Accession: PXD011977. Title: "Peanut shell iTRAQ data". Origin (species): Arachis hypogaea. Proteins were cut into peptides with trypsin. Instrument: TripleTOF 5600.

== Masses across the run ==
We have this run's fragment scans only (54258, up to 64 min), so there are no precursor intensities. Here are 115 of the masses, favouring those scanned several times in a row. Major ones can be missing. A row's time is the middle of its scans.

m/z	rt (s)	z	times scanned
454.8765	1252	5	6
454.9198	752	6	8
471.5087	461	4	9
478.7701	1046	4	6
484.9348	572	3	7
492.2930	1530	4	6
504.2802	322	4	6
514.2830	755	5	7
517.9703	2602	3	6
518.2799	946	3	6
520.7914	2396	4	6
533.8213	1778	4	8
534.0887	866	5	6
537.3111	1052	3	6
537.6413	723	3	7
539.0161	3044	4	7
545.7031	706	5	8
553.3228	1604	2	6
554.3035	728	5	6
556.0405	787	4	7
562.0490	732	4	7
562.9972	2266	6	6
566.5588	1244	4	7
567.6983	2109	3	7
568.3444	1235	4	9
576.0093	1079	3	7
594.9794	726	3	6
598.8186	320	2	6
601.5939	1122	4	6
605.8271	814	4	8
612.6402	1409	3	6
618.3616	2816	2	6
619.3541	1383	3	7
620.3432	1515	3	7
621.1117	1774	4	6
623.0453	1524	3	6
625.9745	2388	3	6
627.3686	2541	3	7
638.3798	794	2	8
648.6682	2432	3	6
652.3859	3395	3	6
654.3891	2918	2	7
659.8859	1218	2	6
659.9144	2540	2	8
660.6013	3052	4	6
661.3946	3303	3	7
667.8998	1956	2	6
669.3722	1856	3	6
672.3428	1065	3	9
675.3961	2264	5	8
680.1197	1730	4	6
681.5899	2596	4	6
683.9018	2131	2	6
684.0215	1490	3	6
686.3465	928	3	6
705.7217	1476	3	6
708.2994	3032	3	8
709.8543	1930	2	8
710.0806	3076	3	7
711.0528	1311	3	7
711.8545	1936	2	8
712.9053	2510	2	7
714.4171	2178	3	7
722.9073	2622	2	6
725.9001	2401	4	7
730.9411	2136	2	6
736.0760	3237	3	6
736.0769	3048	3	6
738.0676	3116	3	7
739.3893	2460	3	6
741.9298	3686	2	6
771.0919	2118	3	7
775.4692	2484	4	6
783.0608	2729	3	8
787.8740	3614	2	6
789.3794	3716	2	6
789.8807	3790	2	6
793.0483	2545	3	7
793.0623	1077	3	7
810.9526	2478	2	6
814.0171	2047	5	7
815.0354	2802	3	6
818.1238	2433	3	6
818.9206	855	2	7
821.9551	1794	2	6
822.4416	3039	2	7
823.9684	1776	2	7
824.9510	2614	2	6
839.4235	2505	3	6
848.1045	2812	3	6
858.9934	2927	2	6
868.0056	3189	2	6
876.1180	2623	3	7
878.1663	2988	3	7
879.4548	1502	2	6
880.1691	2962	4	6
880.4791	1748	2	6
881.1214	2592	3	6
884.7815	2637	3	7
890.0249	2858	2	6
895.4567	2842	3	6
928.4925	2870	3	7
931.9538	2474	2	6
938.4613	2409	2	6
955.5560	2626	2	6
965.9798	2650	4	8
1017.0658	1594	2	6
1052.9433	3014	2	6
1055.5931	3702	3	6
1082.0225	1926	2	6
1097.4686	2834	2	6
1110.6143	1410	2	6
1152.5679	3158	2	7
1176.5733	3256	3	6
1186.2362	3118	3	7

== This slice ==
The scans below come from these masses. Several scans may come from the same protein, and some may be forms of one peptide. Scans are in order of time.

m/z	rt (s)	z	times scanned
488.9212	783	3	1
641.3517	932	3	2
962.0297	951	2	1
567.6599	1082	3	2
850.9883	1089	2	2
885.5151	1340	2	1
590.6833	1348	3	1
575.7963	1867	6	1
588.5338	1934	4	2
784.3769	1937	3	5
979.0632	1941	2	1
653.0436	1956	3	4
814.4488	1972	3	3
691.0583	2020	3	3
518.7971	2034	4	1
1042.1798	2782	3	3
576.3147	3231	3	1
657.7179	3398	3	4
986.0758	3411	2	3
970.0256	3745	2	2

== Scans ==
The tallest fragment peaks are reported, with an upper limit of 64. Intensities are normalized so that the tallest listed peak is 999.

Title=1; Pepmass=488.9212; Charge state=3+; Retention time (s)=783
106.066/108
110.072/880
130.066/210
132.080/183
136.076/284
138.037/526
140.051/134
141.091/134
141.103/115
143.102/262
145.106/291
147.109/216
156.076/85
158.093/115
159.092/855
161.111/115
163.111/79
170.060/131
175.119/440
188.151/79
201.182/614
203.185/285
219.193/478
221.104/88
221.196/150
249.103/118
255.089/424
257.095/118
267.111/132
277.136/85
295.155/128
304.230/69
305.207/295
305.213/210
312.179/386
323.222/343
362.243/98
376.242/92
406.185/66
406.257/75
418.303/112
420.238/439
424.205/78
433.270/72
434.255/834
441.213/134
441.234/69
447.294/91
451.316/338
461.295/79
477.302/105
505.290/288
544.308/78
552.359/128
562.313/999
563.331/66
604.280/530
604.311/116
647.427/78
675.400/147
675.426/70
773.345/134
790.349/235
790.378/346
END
Peaks accounted for: 110.07 (immonium H); 136.08 (immonium Y); 158.09 (y1-17); 159.09 (immonium W); 175.12 (y1); 295.16 (y2-17); 305.21 (intact tag); 312.18 (y2); 406.26 (a1); 434.26 (b1); 441.21 (y3); 477.30 (a2); 505.29 (b2); 544.31 (b3-18); 562.31 (b3); 604.28 (y4); 675.40 (b4); 773.35 (y5-17); 790.35 (y5)
Assignment: [+304.2054]-EAGIWYEHR
Chance of being right: 99%

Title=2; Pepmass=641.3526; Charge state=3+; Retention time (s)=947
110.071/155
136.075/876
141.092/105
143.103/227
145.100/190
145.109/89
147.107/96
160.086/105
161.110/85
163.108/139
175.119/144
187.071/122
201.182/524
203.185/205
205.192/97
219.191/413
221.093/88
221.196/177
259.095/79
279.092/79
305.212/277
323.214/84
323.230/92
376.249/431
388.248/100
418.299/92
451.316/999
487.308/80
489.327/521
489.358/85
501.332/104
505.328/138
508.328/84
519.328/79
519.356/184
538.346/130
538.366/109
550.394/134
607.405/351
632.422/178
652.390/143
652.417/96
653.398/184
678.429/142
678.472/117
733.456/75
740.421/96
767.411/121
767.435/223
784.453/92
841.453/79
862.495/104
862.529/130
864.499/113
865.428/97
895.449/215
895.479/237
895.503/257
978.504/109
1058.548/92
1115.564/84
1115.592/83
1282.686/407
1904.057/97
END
Peaks accounted for: 136.08 (immonium Y); 305.21 (intact tag); 376.25 (b1); 451.32 (y1); 489.33 (b2); 550.39 (y2); 607.41 (y3); 652.39 (b3); 767.44 (b4); 864.50 (y6); 895.48 (b5); 1058.55 (b6); 1115.56 (b7)
Assignment: [+304.2054]-ALYDQYGEAGVK[+304.2054]
Chance of being right: 99%

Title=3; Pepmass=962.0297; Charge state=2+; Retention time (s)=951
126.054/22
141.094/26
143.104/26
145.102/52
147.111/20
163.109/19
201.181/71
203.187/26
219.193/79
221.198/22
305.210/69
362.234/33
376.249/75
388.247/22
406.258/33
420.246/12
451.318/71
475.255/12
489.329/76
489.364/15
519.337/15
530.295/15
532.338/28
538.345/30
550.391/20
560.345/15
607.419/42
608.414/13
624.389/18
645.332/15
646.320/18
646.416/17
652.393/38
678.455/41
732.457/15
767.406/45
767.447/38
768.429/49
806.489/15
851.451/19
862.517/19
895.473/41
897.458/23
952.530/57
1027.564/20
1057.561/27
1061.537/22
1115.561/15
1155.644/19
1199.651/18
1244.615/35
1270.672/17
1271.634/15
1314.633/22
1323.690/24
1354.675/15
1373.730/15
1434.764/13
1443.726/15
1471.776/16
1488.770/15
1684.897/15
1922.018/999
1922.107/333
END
Peaks accounted for: 305.21 (intact tag); 376.25 (b1); 451.32 (y1); 489.33 (b2); 550.39 (y2); 607.42 (y3); 652.39 (b3); 678.46 (y4); 895.47 (b5); 952.53 (prec-18^2+); 1027.56 (y7); 1115.56 (b7); 1155.64 (y8); 1244.62 (b8); 1270.67 (y9); 1354.68 (b10-18)
Assignment: [+304.2054]-ALYDQYGEAGVK[+304.2054] at M+1
Chance of being right: 99%

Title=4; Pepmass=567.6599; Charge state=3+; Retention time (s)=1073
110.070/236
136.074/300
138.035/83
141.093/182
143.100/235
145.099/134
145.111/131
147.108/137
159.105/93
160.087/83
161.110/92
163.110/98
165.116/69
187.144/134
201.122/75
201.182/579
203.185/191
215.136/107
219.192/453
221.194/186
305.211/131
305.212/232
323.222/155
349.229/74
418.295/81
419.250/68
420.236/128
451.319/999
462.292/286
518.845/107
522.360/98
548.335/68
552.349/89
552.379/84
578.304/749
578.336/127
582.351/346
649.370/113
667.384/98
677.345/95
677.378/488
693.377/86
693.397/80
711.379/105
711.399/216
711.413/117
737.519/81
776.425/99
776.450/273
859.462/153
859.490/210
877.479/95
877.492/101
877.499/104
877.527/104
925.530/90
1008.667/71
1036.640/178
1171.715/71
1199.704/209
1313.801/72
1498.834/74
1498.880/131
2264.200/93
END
Peaks accounted for: 305.21 (intact tag); 451.32 (y1); 578.30 (b3); 582.35 (y2); 677.38 (b4); 693.40 (y3-18); 711.40 (y3); 776.45 (b5); 859.49 (b6-18); 877.49 (b6); 925.53 (y5)
Assignment: [+304.2054]-TGDVVTIEMK[+304.2054]
Chance of being right: 99%

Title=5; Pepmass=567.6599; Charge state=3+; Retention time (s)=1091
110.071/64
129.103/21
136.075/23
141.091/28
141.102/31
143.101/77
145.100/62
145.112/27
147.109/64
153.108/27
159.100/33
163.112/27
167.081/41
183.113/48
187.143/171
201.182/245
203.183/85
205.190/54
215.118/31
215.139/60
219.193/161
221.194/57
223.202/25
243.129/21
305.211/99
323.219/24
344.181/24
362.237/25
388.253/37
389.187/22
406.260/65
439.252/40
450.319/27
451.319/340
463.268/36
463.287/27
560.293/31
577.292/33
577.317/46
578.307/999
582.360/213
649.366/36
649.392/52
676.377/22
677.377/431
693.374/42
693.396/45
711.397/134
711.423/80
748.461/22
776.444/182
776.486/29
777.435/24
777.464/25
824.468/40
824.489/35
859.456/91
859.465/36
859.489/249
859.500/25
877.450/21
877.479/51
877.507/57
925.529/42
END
Same precursor as scan 4 and at about the same time. Recurring here: that scan's b3, b4, b5, b6, y1, y2, y3 and y5.
Peaks accounted for: 187.14 (internal TI-28); 215.14 (internal TI); 305.21 (intact tag); 344.18 (internal TIE); 406.26 (b1); 451.32 (y1); 463.27 (y5^2+); 463.29 (b2); 560.29 (b3-18); 578.31 (b3); 582.36 (y2); 677.38 (b4); 693.40 (y3-18); 711.40 (y3); 776.44 (b5); 824.49 (y4); 859.49 (b6-18); 877.51 (b6); 925.53 (y5)
Assignment: [+304.2054]-TGDVVTIEMK[+304.2054]
Chance of being right: 99%

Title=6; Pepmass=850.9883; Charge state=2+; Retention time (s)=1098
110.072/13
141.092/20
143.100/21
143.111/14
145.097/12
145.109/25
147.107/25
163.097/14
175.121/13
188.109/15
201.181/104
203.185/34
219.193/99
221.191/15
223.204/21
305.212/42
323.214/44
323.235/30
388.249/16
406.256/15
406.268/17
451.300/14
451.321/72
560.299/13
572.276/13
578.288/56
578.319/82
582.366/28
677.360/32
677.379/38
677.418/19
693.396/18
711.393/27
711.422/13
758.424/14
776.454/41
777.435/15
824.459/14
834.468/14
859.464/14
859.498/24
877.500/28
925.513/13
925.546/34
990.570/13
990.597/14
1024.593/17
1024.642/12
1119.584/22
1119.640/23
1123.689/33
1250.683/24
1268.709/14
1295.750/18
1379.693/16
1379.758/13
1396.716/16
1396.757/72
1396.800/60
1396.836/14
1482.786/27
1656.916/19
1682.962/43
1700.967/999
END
Same neutral mass as scan 4, at another charge and at about the same time. Shared peaks include that scan's b4, b5, b6, y1, y3 and y5.
Peaks accounted for: 406.26 (b1); 451.32 (y1); 560.30 (b3-18); 578.32 (b3); 582.37 (y2); 677.38 (b4); 693.40 (y3-18); 711.39 (y3); 758.42 (b5-18); 776.45 (b5); 859.50 (b6-18); 877.50 (b6); 925.55 (y5); 990.57 (b7); 1024.59 (y6); 1119.64 (b8); 1123.69 (y7); 1250.68 (b9); 1295.75 (y9)
Assignment: [+304.2054]-TGDVVTIEMK[+304.2054]
Chance of being right: 99%

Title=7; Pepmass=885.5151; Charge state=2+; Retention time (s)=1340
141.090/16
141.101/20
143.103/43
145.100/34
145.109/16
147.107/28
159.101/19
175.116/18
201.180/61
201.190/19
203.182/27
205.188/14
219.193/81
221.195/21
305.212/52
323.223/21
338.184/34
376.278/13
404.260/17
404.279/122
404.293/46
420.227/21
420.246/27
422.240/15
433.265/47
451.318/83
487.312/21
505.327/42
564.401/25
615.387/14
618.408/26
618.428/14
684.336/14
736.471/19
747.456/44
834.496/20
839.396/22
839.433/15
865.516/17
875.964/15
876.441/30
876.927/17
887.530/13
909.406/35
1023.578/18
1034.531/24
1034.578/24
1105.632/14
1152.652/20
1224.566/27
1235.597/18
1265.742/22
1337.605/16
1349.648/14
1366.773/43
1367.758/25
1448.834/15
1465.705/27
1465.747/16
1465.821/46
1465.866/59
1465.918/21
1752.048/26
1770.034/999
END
Peaks accounted for: 305.21 (intact tag); 404.28 (b1); 433.27 (y5^2+); 451.32 (y1); 487.31 (b2-18); 505.33 (b2); 564.40 (y2); 618.41 (b3); 747.46 (b4); 834.50 (b5); 865.52 (y5); 887.53 (b6-18); 1034.58 (b7); 1152.65 (y8); 1265.74 (y9); 1366.77 (y10); 1770.03 (prec)
Assignment: [+304.2054]-VTIESAEATLK[+304.2054]
Chance of being right: 90%

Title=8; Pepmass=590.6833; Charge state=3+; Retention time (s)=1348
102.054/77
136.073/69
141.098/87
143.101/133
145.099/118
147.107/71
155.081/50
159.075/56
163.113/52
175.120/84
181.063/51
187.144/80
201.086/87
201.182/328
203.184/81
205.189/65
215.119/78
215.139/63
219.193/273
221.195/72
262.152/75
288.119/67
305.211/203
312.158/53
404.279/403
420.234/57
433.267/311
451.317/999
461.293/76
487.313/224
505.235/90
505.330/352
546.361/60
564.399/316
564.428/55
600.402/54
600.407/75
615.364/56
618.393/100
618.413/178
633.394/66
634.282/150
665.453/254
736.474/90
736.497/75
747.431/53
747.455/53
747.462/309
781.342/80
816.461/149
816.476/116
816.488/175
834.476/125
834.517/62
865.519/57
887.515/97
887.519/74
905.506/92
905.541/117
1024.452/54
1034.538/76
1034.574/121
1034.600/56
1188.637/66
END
The same neutral mass as scan 7, at another charge and at about the same time. The peaks in common include scan 7's b2, b3, b4, b7, y1, y2, y5 and y5^2+.
Peaks accounted for: 102.05 (immonium E); 159.08 (internal SA); 187.14 (internal TI-28); 201.09 (internal AE); 215.14 (internal TI); 288.12 (internal ESA); 305.21 (intact tag); 404.28 (b1); 433.27 (y5^2+); 451.32 (y1); 487.31 (b2-18); 505.33 (b2); 564.40 (y2); 600.40 (b3-18); 618.41 (b3); 665.45 (y3); 736.50 (y4); 747.46 (b4); 816.48 (b5-18); 834.48 (b5); 865.52 (y5); 887.52 (b6-18); 905.54 (b6); 1034.57 (b7); 1188.64 (b9-18)
Assignment: [+304.2054]-VTIESAEATLK[+304.2054]
Chance of being right: 99%

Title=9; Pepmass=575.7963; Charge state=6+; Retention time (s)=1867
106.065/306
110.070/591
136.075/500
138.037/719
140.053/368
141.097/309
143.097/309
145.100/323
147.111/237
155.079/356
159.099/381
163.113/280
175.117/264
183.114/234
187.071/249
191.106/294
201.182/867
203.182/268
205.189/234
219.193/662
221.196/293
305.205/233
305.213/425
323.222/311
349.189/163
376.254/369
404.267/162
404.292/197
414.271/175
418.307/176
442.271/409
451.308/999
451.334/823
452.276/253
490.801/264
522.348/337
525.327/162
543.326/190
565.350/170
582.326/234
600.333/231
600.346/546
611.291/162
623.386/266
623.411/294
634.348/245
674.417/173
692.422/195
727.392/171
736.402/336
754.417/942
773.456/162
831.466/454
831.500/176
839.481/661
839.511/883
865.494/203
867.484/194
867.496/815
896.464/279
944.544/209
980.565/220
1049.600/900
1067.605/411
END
Peaks accounted for: 110.07 (immonium H); 305.21 (intact tag); 414.27 (a1); 442.27 (b1); 490.80 (b7^2+); 522.35 (y2); 543.33 (b2); 582.33 (b3-18); 600.35 (b3); 623.41 (y3); 634.35 (b10-18^2+); 736.40 (b5-18); 754.42 (b5); 867.50 (b6); 980.57 (b7); 1049.60 (b8-18); 1067.61 (b8)
Assignment: [+304.2054]-HTGPGILSM[+15.9949]ANAGQNTN[+0.9840]GSQFFIC[+57.0215]TAK[+304.2054] at M+2
Chance of being right: 25%
Also possible: [+304.2054]-HTGPGILSM[+15.9949]ANAGQNTNGSQFFIC[+57.0215]TAK[+304.2054] at M+3, probability 20%; [+304.2054]-HTGPGILSM[+15.9949]AN[+0.9840]AGQNTNGSQFFIC[+57.0215]TAK[+304.2054] at M+2, probability 5%
Deamidation and a 13C precursor both add about 1 Da.

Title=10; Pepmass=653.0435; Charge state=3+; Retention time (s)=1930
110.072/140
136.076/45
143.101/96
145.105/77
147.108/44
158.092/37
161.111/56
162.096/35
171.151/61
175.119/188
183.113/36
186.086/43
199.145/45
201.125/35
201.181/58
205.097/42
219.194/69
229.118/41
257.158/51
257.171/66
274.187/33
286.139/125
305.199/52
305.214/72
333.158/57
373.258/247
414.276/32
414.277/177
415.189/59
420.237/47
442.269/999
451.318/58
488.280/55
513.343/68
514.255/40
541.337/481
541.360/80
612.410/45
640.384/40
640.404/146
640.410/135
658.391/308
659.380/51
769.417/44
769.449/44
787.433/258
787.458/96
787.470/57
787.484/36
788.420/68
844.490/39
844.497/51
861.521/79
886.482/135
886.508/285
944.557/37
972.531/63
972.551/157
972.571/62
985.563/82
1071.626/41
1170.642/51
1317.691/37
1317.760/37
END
Peaks accounted for: 110.07 (immonium H); 158.09 (y1-17); 171.15 (internal VV-28); 175.12 (y1); 186.09 (internal GQ); 199.15 (internal VV); 201.13 (internal VE-28); 205.10 (internal FG); 229.12 (internal VE); 257.16 (y2-17); 274.19 (y2); 286.14 (internal VEG); 305.21 (intact tag); 333.16 (internal FGQ); 373.26 (y3); 414.28 (a1); 442.27 (b1); 488.28 (y4); 513.34 (a2); 541.34 (b2); 612.41 (a3); 640.38 (y6-18); 640.41 (b3); 658.39 (y6); 769.42 (y7-18); 787.43 (y7); 787.48 (b4); 844.50 (b5); 886.51 (y8); 944.56 (a6); 972.55 (b6); 985.56 (y9); 1071.63 (b7); 1170.64 (y11); 1317.69 (y12)
Assignment: [+304.2054]-HVVFGQVVEGLDVVR
Chance of being right: 99%

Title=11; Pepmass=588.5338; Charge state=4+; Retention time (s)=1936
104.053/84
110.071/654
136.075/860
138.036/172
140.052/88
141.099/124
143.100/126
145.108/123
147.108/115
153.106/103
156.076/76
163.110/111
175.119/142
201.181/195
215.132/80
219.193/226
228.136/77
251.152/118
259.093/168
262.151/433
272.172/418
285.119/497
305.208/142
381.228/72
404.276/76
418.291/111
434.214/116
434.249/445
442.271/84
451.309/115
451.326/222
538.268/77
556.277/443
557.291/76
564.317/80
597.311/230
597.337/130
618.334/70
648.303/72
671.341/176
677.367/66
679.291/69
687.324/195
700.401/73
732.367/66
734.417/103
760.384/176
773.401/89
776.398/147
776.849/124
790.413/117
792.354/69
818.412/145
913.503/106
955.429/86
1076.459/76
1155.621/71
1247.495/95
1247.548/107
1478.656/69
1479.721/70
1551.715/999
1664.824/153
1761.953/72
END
Peaks accounted for: 104.05 (immonium M); 110.07 (immonium H); 136.08 (immonium Y); 251.15 (internal LH); 285.12 (y2); 434.25 (b1); 538.27 (y5-18); 556.28 (y5); 597.31 (b2); 687.32 (y6); 760.38 (b3); 1478.66 (y12); 1551.72 (b9); 1664.82 (b10)
Assignment: [+304.2054]-EYYLYRDEDIMGTLHE
Chance of being right: 99%

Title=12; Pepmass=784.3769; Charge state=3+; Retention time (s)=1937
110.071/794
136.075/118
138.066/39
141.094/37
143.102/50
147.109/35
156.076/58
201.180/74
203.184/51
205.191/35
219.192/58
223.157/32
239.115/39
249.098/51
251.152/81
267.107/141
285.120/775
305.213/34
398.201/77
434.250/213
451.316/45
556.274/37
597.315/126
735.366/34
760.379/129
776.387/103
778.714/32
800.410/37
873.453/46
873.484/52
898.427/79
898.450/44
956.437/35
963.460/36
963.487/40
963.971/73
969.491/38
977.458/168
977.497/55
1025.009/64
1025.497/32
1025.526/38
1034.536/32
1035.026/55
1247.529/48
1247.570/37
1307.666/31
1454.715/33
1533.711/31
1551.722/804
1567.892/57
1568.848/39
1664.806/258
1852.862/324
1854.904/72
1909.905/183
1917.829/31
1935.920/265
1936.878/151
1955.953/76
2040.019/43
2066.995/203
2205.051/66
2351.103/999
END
The same neutral mass as scan 11, at another charge and at about the same time. Shared peaks include that scan's b1, b2, b3, b9, b10, y2 and y5.
Peaks accounted for: 110.07 (immonium H); 136.08 (immonium Y); 251.15 (internal LH); 267.11 (y2-18); 285.12 (y2); 305.21 (intact tag); 398.20 (y3); 434.25 (b1); 556.27 (y5); 597.32 (b2); 760.38 (b3); 873.45 (b4); 898.43 (b11^2+); 977.46 (b13^2+); 1025.01 (b14-18^2+); 1025.50 (b14-17^2+); 1307.67 (b7); 1533.71 (b9-18); 1551.72 (b9); 1664.81 (b10); 1852.86 (b12); 1935.92 (b13-18); 1936.88 (b13-17); 2067.00 (b14); 2351.10 (prec)
Assignment: [+304.2054]-EYYLYRDEDIMGTLHE
Chance of being right: 99%

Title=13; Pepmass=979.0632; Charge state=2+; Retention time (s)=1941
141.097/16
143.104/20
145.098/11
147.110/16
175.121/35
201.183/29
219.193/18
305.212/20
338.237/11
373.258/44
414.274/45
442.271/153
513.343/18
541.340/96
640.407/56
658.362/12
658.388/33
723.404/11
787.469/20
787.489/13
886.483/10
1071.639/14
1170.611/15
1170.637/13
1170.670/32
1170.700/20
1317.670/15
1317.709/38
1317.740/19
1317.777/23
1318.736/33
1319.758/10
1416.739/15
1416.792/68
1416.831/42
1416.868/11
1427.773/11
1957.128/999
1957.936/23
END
The same neutral mass as scan 10, in a different charge state and at about the same time. Shared peaks include scan 10's b3, b4, b7, y1, y3, y6, y11 and y12.
Peaks accounted for: 175.12 (y1); 305.21 (intact tag); 373.26 (y3); 414.27 (a1); 442.27 (b1); 513.34 (a2); 541.34 (b2); 640.41 (b3); 658.39 (y6); 787.47 (b4); 886.48 (y8); 1071.64 (b7); 1170.64 (y11); 1170.70 (b8); 1317.71 (y12); 1416.79 (y13); 1957.13 (prec)
Assignment: [+304.2054]-HVVFGQVVEGLDVVR
Chance of being right: 99%

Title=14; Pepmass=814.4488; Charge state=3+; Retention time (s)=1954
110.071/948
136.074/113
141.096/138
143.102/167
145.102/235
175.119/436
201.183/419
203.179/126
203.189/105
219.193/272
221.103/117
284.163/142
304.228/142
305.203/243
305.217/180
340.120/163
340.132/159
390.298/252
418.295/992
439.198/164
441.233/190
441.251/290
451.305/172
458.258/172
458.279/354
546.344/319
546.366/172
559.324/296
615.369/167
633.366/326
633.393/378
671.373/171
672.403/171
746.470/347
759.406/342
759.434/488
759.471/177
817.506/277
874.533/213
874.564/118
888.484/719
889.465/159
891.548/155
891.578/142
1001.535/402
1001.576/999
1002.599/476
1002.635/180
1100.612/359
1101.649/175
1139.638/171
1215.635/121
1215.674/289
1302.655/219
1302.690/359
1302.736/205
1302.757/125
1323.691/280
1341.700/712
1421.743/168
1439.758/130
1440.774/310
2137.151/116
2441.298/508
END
Peaks accounted for: 110.07 (immonium H); 175.12 (y1); 284.16 (internal PSV); 390.30 (a1); 418.30 (b1); 441.25 (y4-17); 458.28 (y4); 546.37 (b2); 559.32 (y5); 615.37 (b3-18); 633.39 (b3); 672.40 (y6); 746.47 (b4); 759.43 (y7); 817.51 (b5); 874.53 (b6); 888.48 (y8); 1001.58 (y9); 1002.60 (b7); 1100.61 (y10); 1139.64 (b8); 1215.67 (y11); 1302.69 (y12); 1323.69 (b10-18); 1341.70 (b10); 1421.74 (y13-18); 1439.76 (y13); 1440.77 (b11)
Assignment: [+304.2054]-IQSLAGQHSDVLESLTPSVR
Chance of being right: 99%

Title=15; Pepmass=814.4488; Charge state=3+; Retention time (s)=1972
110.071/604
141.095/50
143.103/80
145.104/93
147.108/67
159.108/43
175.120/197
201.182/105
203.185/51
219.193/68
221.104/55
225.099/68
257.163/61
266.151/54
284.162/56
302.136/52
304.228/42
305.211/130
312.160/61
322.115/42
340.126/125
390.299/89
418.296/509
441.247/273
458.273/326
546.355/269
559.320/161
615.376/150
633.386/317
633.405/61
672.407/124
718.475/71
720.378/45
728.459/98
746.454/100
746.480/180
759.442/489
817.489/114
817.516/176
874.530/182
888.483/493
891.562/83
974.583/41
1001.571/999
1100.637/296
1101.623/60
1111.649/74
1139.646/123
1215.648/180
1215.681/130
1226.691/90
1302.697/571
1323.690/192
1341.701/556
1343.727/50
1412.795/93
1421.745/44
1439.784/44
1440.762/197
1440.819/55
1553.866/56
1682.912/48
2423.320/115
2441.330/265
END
The same precursor as scan 14 and at about the same time. The peaks in common include that scan's y5, y6, y7, y8, y9, y10, y11 and y12.
Peaks accounted for: 110.07 (immonium H); 175.12 (y1); 225.10 (internal HS); 257.16 (y2-17); 266.15 (internal PSV-18); 284.16 (internal PSV); 302.14 (internal SDV); 322.12 (internal HSD-18); 340.13 (internal HSD); 390.30 (a1); 418.30 (b1); 441.25 (y4-17); 458.27 (y4); 546.36 (b2); 559.32 (y5); 615.38 (b3-18); 633.39 (b3); 672.41 (y6); 718.48 (a4); 720.38 (y13^2+); 728.46 (b4-18); 746.48 (b4); 759.44 (y7); 817.52 (b5); 874.53 (b6); 888.48 (y8); 1001.57 (y9); 1100.64 (y10); 1111.65 (a8); 1139.65 (b8); 1215.65 (y11); 1226.69 (b9); 1302.70 (y12); 1323.69 (b10-18); 1341.70 (b10); 1421.75 (y13-18); 1440.76 (b11); 1553.87 (b12); 1682.91 (b13); 2441.33 (prec)
Assignment: [+304.2054]-IQSLAGQHSDVLESLTPSVR
Chance of being right: 99%

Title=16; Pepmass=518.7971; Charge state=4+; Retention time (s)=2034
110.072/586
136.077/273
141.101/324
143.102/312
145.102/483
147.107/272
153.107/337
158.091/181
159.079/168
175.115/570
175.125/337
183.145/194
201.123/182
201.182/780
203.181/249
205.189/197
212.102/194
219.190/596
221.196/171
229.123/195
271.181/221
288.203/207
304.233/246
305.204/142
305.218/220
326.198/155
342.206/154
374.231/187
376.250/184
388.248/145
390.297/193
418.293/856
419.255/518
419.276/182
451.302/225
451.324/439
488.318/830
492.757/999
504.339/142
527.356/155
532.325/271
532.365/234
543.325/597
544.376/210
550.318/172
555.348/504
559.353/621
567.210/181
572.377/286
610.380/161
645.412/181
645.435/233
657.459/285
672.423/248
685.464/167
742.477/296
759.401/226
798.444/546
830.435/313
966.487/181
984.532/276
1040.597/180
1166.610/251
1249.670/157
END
Peaks accounted for: 110.07 (immonium H); 158.09 (y1-17); 271.18 (y2-17); 288.20 (y2); 342.21 (b3^2+); 390.30 (a1); 418.29 (b1); 488.32 (y4); 492.76 (b6^2+); 527.36 (a2); 555.35 (b2); 559.35 (y5); 798.44 (b4); 966.49 (b6-18); 1166.61 (b8-18)
Assignment: [+304.2054]-IHQDADISTNLASLLR at M+1
Chance of being right: 98%

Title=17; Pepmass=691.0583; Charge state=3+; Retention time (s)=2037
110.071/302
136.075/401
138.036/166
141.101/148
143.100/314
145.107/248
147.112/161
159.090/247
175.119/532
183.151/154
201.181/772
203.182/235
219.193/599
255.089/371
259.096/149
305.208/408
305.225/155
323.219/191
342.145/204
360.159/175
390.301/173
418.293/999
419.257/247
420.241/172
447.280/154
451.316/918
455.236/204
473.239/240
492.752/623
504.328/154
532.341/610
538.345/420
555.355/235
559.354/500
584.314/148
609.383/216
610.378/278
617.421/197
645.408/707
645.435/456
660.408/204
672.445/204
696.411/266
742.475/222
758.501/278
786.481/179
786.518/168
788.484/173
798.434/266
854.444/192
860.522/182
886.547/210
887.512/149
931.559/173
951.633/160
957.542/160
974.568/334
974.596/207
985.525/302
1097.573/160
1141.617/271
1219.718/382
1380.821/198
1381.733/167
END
Peaks accounted for: 110.07 (immonium H); 175.12 (y1); 390.30 (a1); 418.29 (b1); 492.75 (b6^2+); 555.36 (b2); 559.35 (y5); 672.45 (y6); 786.48 (y7); 798.43 (b4); 957.54 (y9-17); 974.57 (y9); 1097.57 (b7)
Assignment: [+304.2054]-IHQDADISTNLASLLR
Chance of being right: 90%

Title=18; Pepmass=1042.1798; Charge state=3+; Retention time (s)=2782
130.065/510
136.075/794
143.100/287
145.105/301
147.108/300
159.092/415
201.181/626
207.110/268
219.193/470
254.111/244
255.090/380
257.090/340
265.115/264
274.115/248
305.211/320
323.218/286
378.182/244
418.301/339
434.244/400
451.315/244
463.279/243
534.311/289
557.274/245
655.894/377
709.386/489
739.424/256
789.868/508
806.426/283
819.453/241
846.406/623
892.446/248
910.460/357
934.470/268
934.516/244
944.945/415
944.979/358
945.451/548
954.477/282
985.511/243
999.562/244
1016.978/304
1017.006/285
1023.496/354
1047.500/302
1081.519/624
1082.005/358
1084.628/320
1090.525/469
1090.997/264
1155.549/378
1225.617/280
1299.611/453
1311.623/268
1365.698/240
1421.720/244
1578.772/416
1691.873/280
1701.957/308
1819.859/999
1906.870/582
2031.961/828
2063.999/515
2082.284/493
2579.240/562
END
Peaks accounted for: -
Assignment: no confident match

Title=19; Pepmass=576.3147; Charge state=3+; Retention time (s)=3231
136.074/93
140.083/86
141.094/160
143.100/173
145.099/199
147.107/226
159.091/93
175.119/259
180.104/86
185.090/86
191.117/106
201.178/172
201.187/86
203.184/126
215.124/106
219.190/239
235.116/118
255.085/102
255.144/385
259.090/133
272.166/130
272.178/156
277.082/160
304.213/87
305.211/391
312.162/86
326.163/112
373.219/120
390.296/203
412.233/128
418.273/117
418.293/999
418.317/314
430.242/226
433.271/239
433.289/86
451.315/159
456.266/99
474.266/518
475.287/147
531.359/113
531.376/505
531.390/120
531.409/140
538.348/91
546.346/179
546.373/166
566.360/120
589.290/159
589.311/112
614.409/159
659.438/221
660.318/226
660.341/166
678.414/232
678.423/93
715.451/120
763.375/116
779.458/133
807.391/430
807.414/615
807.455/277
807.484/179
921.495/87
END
Peaks accounted for: 175.12 (y1); 255.14 (y2-17); 272.17 (y2); 305.21 (intact tag); 373.22 (y3); 390.30 (a1); 418.29 (b1); 474.27 (y4); 531.38 (b2); 589.29 (y5); 660.34 (y6); 678.41 (b3); 779.46 (a4); 807.39 (y7); 807.46 (b4)
Assignment: [+304.2054]-IIM[+15.9949]ELFADTTPR
Chance of being right: 99%

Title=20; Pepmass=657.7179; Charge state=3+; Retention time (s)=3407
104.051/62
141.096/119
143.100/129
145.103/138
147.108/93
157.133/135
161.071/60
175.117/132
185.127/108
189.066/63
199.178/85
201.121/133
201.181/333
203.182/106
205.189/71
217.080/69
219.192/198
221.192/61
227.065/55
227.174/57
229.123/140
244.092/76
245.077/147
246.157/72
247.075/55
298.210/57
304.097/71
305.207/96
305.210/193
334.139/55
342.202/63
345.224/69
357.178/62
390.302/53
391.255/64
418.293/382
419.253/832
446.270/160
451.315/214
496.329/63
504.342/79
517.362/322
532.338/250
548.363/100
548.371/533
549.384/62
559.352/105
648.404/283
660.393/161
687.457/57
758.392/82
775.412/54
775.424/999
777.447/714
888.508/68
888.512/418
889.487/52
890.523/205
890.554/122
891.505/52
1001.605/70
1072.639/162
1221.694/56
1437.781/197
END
Peaks accounted for: 104.05 (immonium M); 305.21 (intact tag); 334.14 (internal FAD); 390.30 (a1); 418.29 (b1); 451.32 (y1); 517.36 (b2); 548.37 (y2); 648.40 (b3); 777.45 (b4); 890.52 (b5); 1437.78 (y10-17)
Assignment: [+304.2054]-IVMELFADVTPK[+304.2054]
Chance of being right: 99%

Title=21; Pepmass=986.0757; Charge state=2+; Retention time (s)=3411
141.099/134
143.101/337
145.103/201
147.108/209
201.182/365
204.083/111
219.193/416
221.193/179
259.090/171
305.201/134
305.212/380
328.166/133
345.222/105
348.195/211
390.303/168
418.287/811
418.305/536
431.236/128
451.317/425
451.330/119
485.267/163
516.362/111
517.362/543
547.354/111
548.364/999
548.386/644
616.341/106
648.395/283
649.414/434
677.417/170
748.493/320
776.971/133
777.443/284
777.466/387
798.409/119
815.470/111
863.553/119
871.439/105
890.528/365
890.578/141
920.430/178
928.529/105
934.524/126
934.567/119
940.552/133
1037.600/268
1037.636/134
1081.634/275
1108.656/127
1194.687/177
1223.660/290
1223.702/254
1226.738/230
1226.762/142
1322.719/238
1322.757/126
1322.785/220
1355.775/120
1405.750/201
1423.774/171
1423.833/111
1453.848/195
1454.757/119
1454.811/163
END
The same neutral mass as scan 20, at another charge and at about the same time. The peaks in common include that scan's b2, b3, b4, b5, y1 and y2.
Peaks accounted for: 305.21 (intact tag); 390.30 (a1); 451.32 (y1); 517.36 (b2); 548.36 (y2); 648.40 (b3); 649.41 (y3); 748.49 (y4); 777.44 (b4); 890.53 (b5); 934.57 (y6); 1037.60 (b6); 1081.63 (y7); 1108.66 (b7); 1194.69 (y8); 1223.66 (b8); 1322.72 (b9); 1405.75 (b10-18); 1423.77 (b10); 1454.81 (y10)
Assignment: [+304.2054]-IVMELFADVTPK[+304.2054]
Chance of being right: 99%

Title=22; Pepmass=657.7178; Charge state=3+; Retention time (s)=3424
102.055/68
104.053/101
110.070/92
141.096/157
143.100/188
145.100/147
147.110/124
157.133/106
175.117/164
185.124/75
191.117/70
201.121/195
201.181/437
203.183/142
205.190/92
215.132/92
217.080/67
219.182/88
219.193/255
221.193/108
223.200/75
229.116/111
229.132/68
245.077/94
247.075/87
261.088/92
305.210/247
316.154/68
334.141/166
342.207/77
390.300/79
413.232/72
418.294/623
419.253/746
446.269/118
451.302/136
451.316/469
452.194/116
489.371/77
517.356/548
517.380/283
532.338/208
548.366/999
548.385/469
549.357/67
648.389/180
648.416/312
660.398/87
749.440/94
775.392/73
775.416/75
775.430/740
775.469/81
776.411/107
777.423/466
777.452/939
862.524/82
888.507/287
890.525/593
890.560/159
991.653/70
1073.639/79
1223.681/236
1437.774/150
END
The same precursor as scan 20 and at about the same time. Recurring here: that scan's b1, b2, b3, b4, b5, y1 and y2.
Peaks accounted for: 102.06 (immonium E); 104.05 (immonium M); 201.12 (internal VT); 261.09 (internal ME); 305.21 (intact tag); 334.14 (internal FAD); 390.30 (a1); 418.29 (b1); 451.32 (y1); 489.37 (a2); 517.36 (b2); 548.37 (y2); 648.42 (b3); 777.42 (y11^2+); 777.45 (b4); 890.53 (b5); 1223.68 (b8); 1437.77 (y10-17)
Assignment: [+304.2054]-IVMELFADVTPK[+304.2054]
Chance of being right: 99%

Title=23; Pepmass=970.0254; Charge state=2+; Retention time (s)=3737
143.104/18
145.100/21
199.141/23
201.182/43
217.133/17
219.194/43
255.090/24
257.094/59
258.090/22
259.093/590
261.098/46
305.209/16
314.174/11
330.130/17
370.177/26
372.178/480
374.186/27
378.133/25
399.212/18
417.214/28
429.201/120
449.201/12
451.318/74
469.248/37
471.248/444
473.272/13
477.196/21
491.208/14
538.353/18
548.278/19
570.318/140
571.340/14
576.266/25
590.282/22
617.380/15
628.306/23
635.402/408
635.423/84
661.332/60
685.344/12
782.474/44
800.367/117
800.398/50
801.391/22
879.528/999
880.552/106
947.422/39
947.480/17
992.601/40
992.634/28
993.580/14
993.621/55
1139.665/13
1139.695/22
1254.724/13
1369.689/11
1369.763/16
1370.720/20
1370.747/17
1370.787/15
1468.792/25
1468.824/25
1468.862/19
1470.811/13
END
Peaks accounted for: -
Assignment: unknown

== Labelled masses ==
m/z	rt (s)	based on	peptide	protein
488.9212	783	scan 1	[+304.2054]-EAGIWYEHR	Isocitrate dehydrogenase [NADP] (A0A445CF97)
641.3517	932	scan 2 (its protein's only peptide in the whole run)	[+304.2054]-ALYDQYGEAGVK[+304.2054]	Chaperone protein DnaJ (A0A445CIN8) (rests on one peptide)
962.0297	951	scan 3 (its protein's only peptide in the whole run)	[+304.2054]-ALYDQYGEAGVK[+304.2054] at M+1	Chaperone protein DnaJ (A0A445CIN8) (rests on one peptide)
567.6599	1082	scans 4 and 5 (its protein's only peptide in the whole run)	[+304.2054]-TGDVVTIEMK[+304.2054]	3-isopropylmalate dehydratase (A0A445BQI5) (rests on one peptide)
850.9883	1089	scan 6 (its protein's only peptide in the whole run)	[+304.2054]-TGDVVTIEMK[+304.2054]	3-isopropylmalate dehydratase (A0A445BQI5) (rests on one peptide)
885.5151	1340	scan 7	[+304.2054]-VTIESAEATLK[+304.2054]	Isocitrate dehydrogenase [NADP] (A0A445CF97)
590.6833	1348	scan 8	[+304.2054]-VTIESAEATLK[+304.2054]	Isocitrate dehydrogenase [NADP] (A0A445CF97)
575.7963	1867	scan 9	[+304.2054]-HTGPGILSM[+15.9949]ANAGQNTN[+0.9840]GSQFFIC[+57.0215]TAK[+304.2054] at M+2 (only a guess)	Peptidyl-prolyl cis-trans isomerase (A0A444XS96), if the peptide is right
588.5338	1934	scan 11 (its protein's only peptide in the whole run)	[+304.2054]-EYYLYRDEDIMGTLHE	Protein groES (A0A445EDG5) (rests on one peptide)
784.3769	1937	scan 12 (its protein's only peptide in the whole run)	[+304.2054]-EYYLYRDEDIMGTLHE	Protein groES (A0A445EDG5) (rests on one peptide)
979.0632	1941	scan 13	[+304.2054]-HVVFGQVVEGLDVVR	Peptidyl-prolyl cis-trans isomerase (A0A444XS96)
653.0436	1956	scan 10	[+304.2054]-HVVFGQVVEGLDVVR	Peptidyl-prolyl cis-trans isomerase (A0A444XS96)
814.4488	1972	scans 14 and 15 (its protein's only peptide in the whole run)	[+304.2054]-IQSLAGQHSDVLESLTPSVR	Nucleosome assembly protein (A0A445EPA3) (rests on one peptide)
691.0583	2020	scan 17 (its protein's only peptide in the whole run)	[+304.2054]-IHQDADISTNLASLLR	Deoxyuridine 5'-triphosphate nucleotidohydrolase (A0A445C6R4) (rests on one peptide)
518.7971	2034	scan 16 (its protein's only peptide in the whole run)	[+304.2054]-IHQDADISTNLASLLR at M+1	Deoxyuridine 5'-triphosphate nucleotidohydrolase (A0A445C6R4) (rests on one peptide)
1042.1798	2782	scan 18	no label	-
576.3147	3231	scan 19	[+304.2054]-IIM[+15.9949]ELFADTTPR	Peptidyl-prolyl cis-trans isomerase (A0A444XS96)
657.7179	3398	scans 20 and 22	[+304.2054]-IVMELFADVTPK[+304.2054]	a variant or close relative of Peptidyl-prolyl cis-trans isomerase (A0A444XS96)
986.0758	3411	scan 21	[+304.2054]-IVMELFADVTPK[+304.2054]	a variant or close relative of Peptidyl-prolyl cis-trans isomerase (A0A444XS96)
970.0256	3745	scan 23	no label	-

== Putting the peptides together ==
- Scans 1, 7 and 8: 2 peptides of Isocitrate dehydrogenase [NADP] (Ahy_A07g036106, A0A445CF97). These scans cover residues 58-68 and 243-251 of its 416 residues.
- Scans 10, 13, 19, 20, 21 and 22: 3 peptides of Peptidyl-prolyl cis-trans isomerase (Ahy_B09g098848, A0A444XS96) or of its close relatives. Scan 9 may belong here too.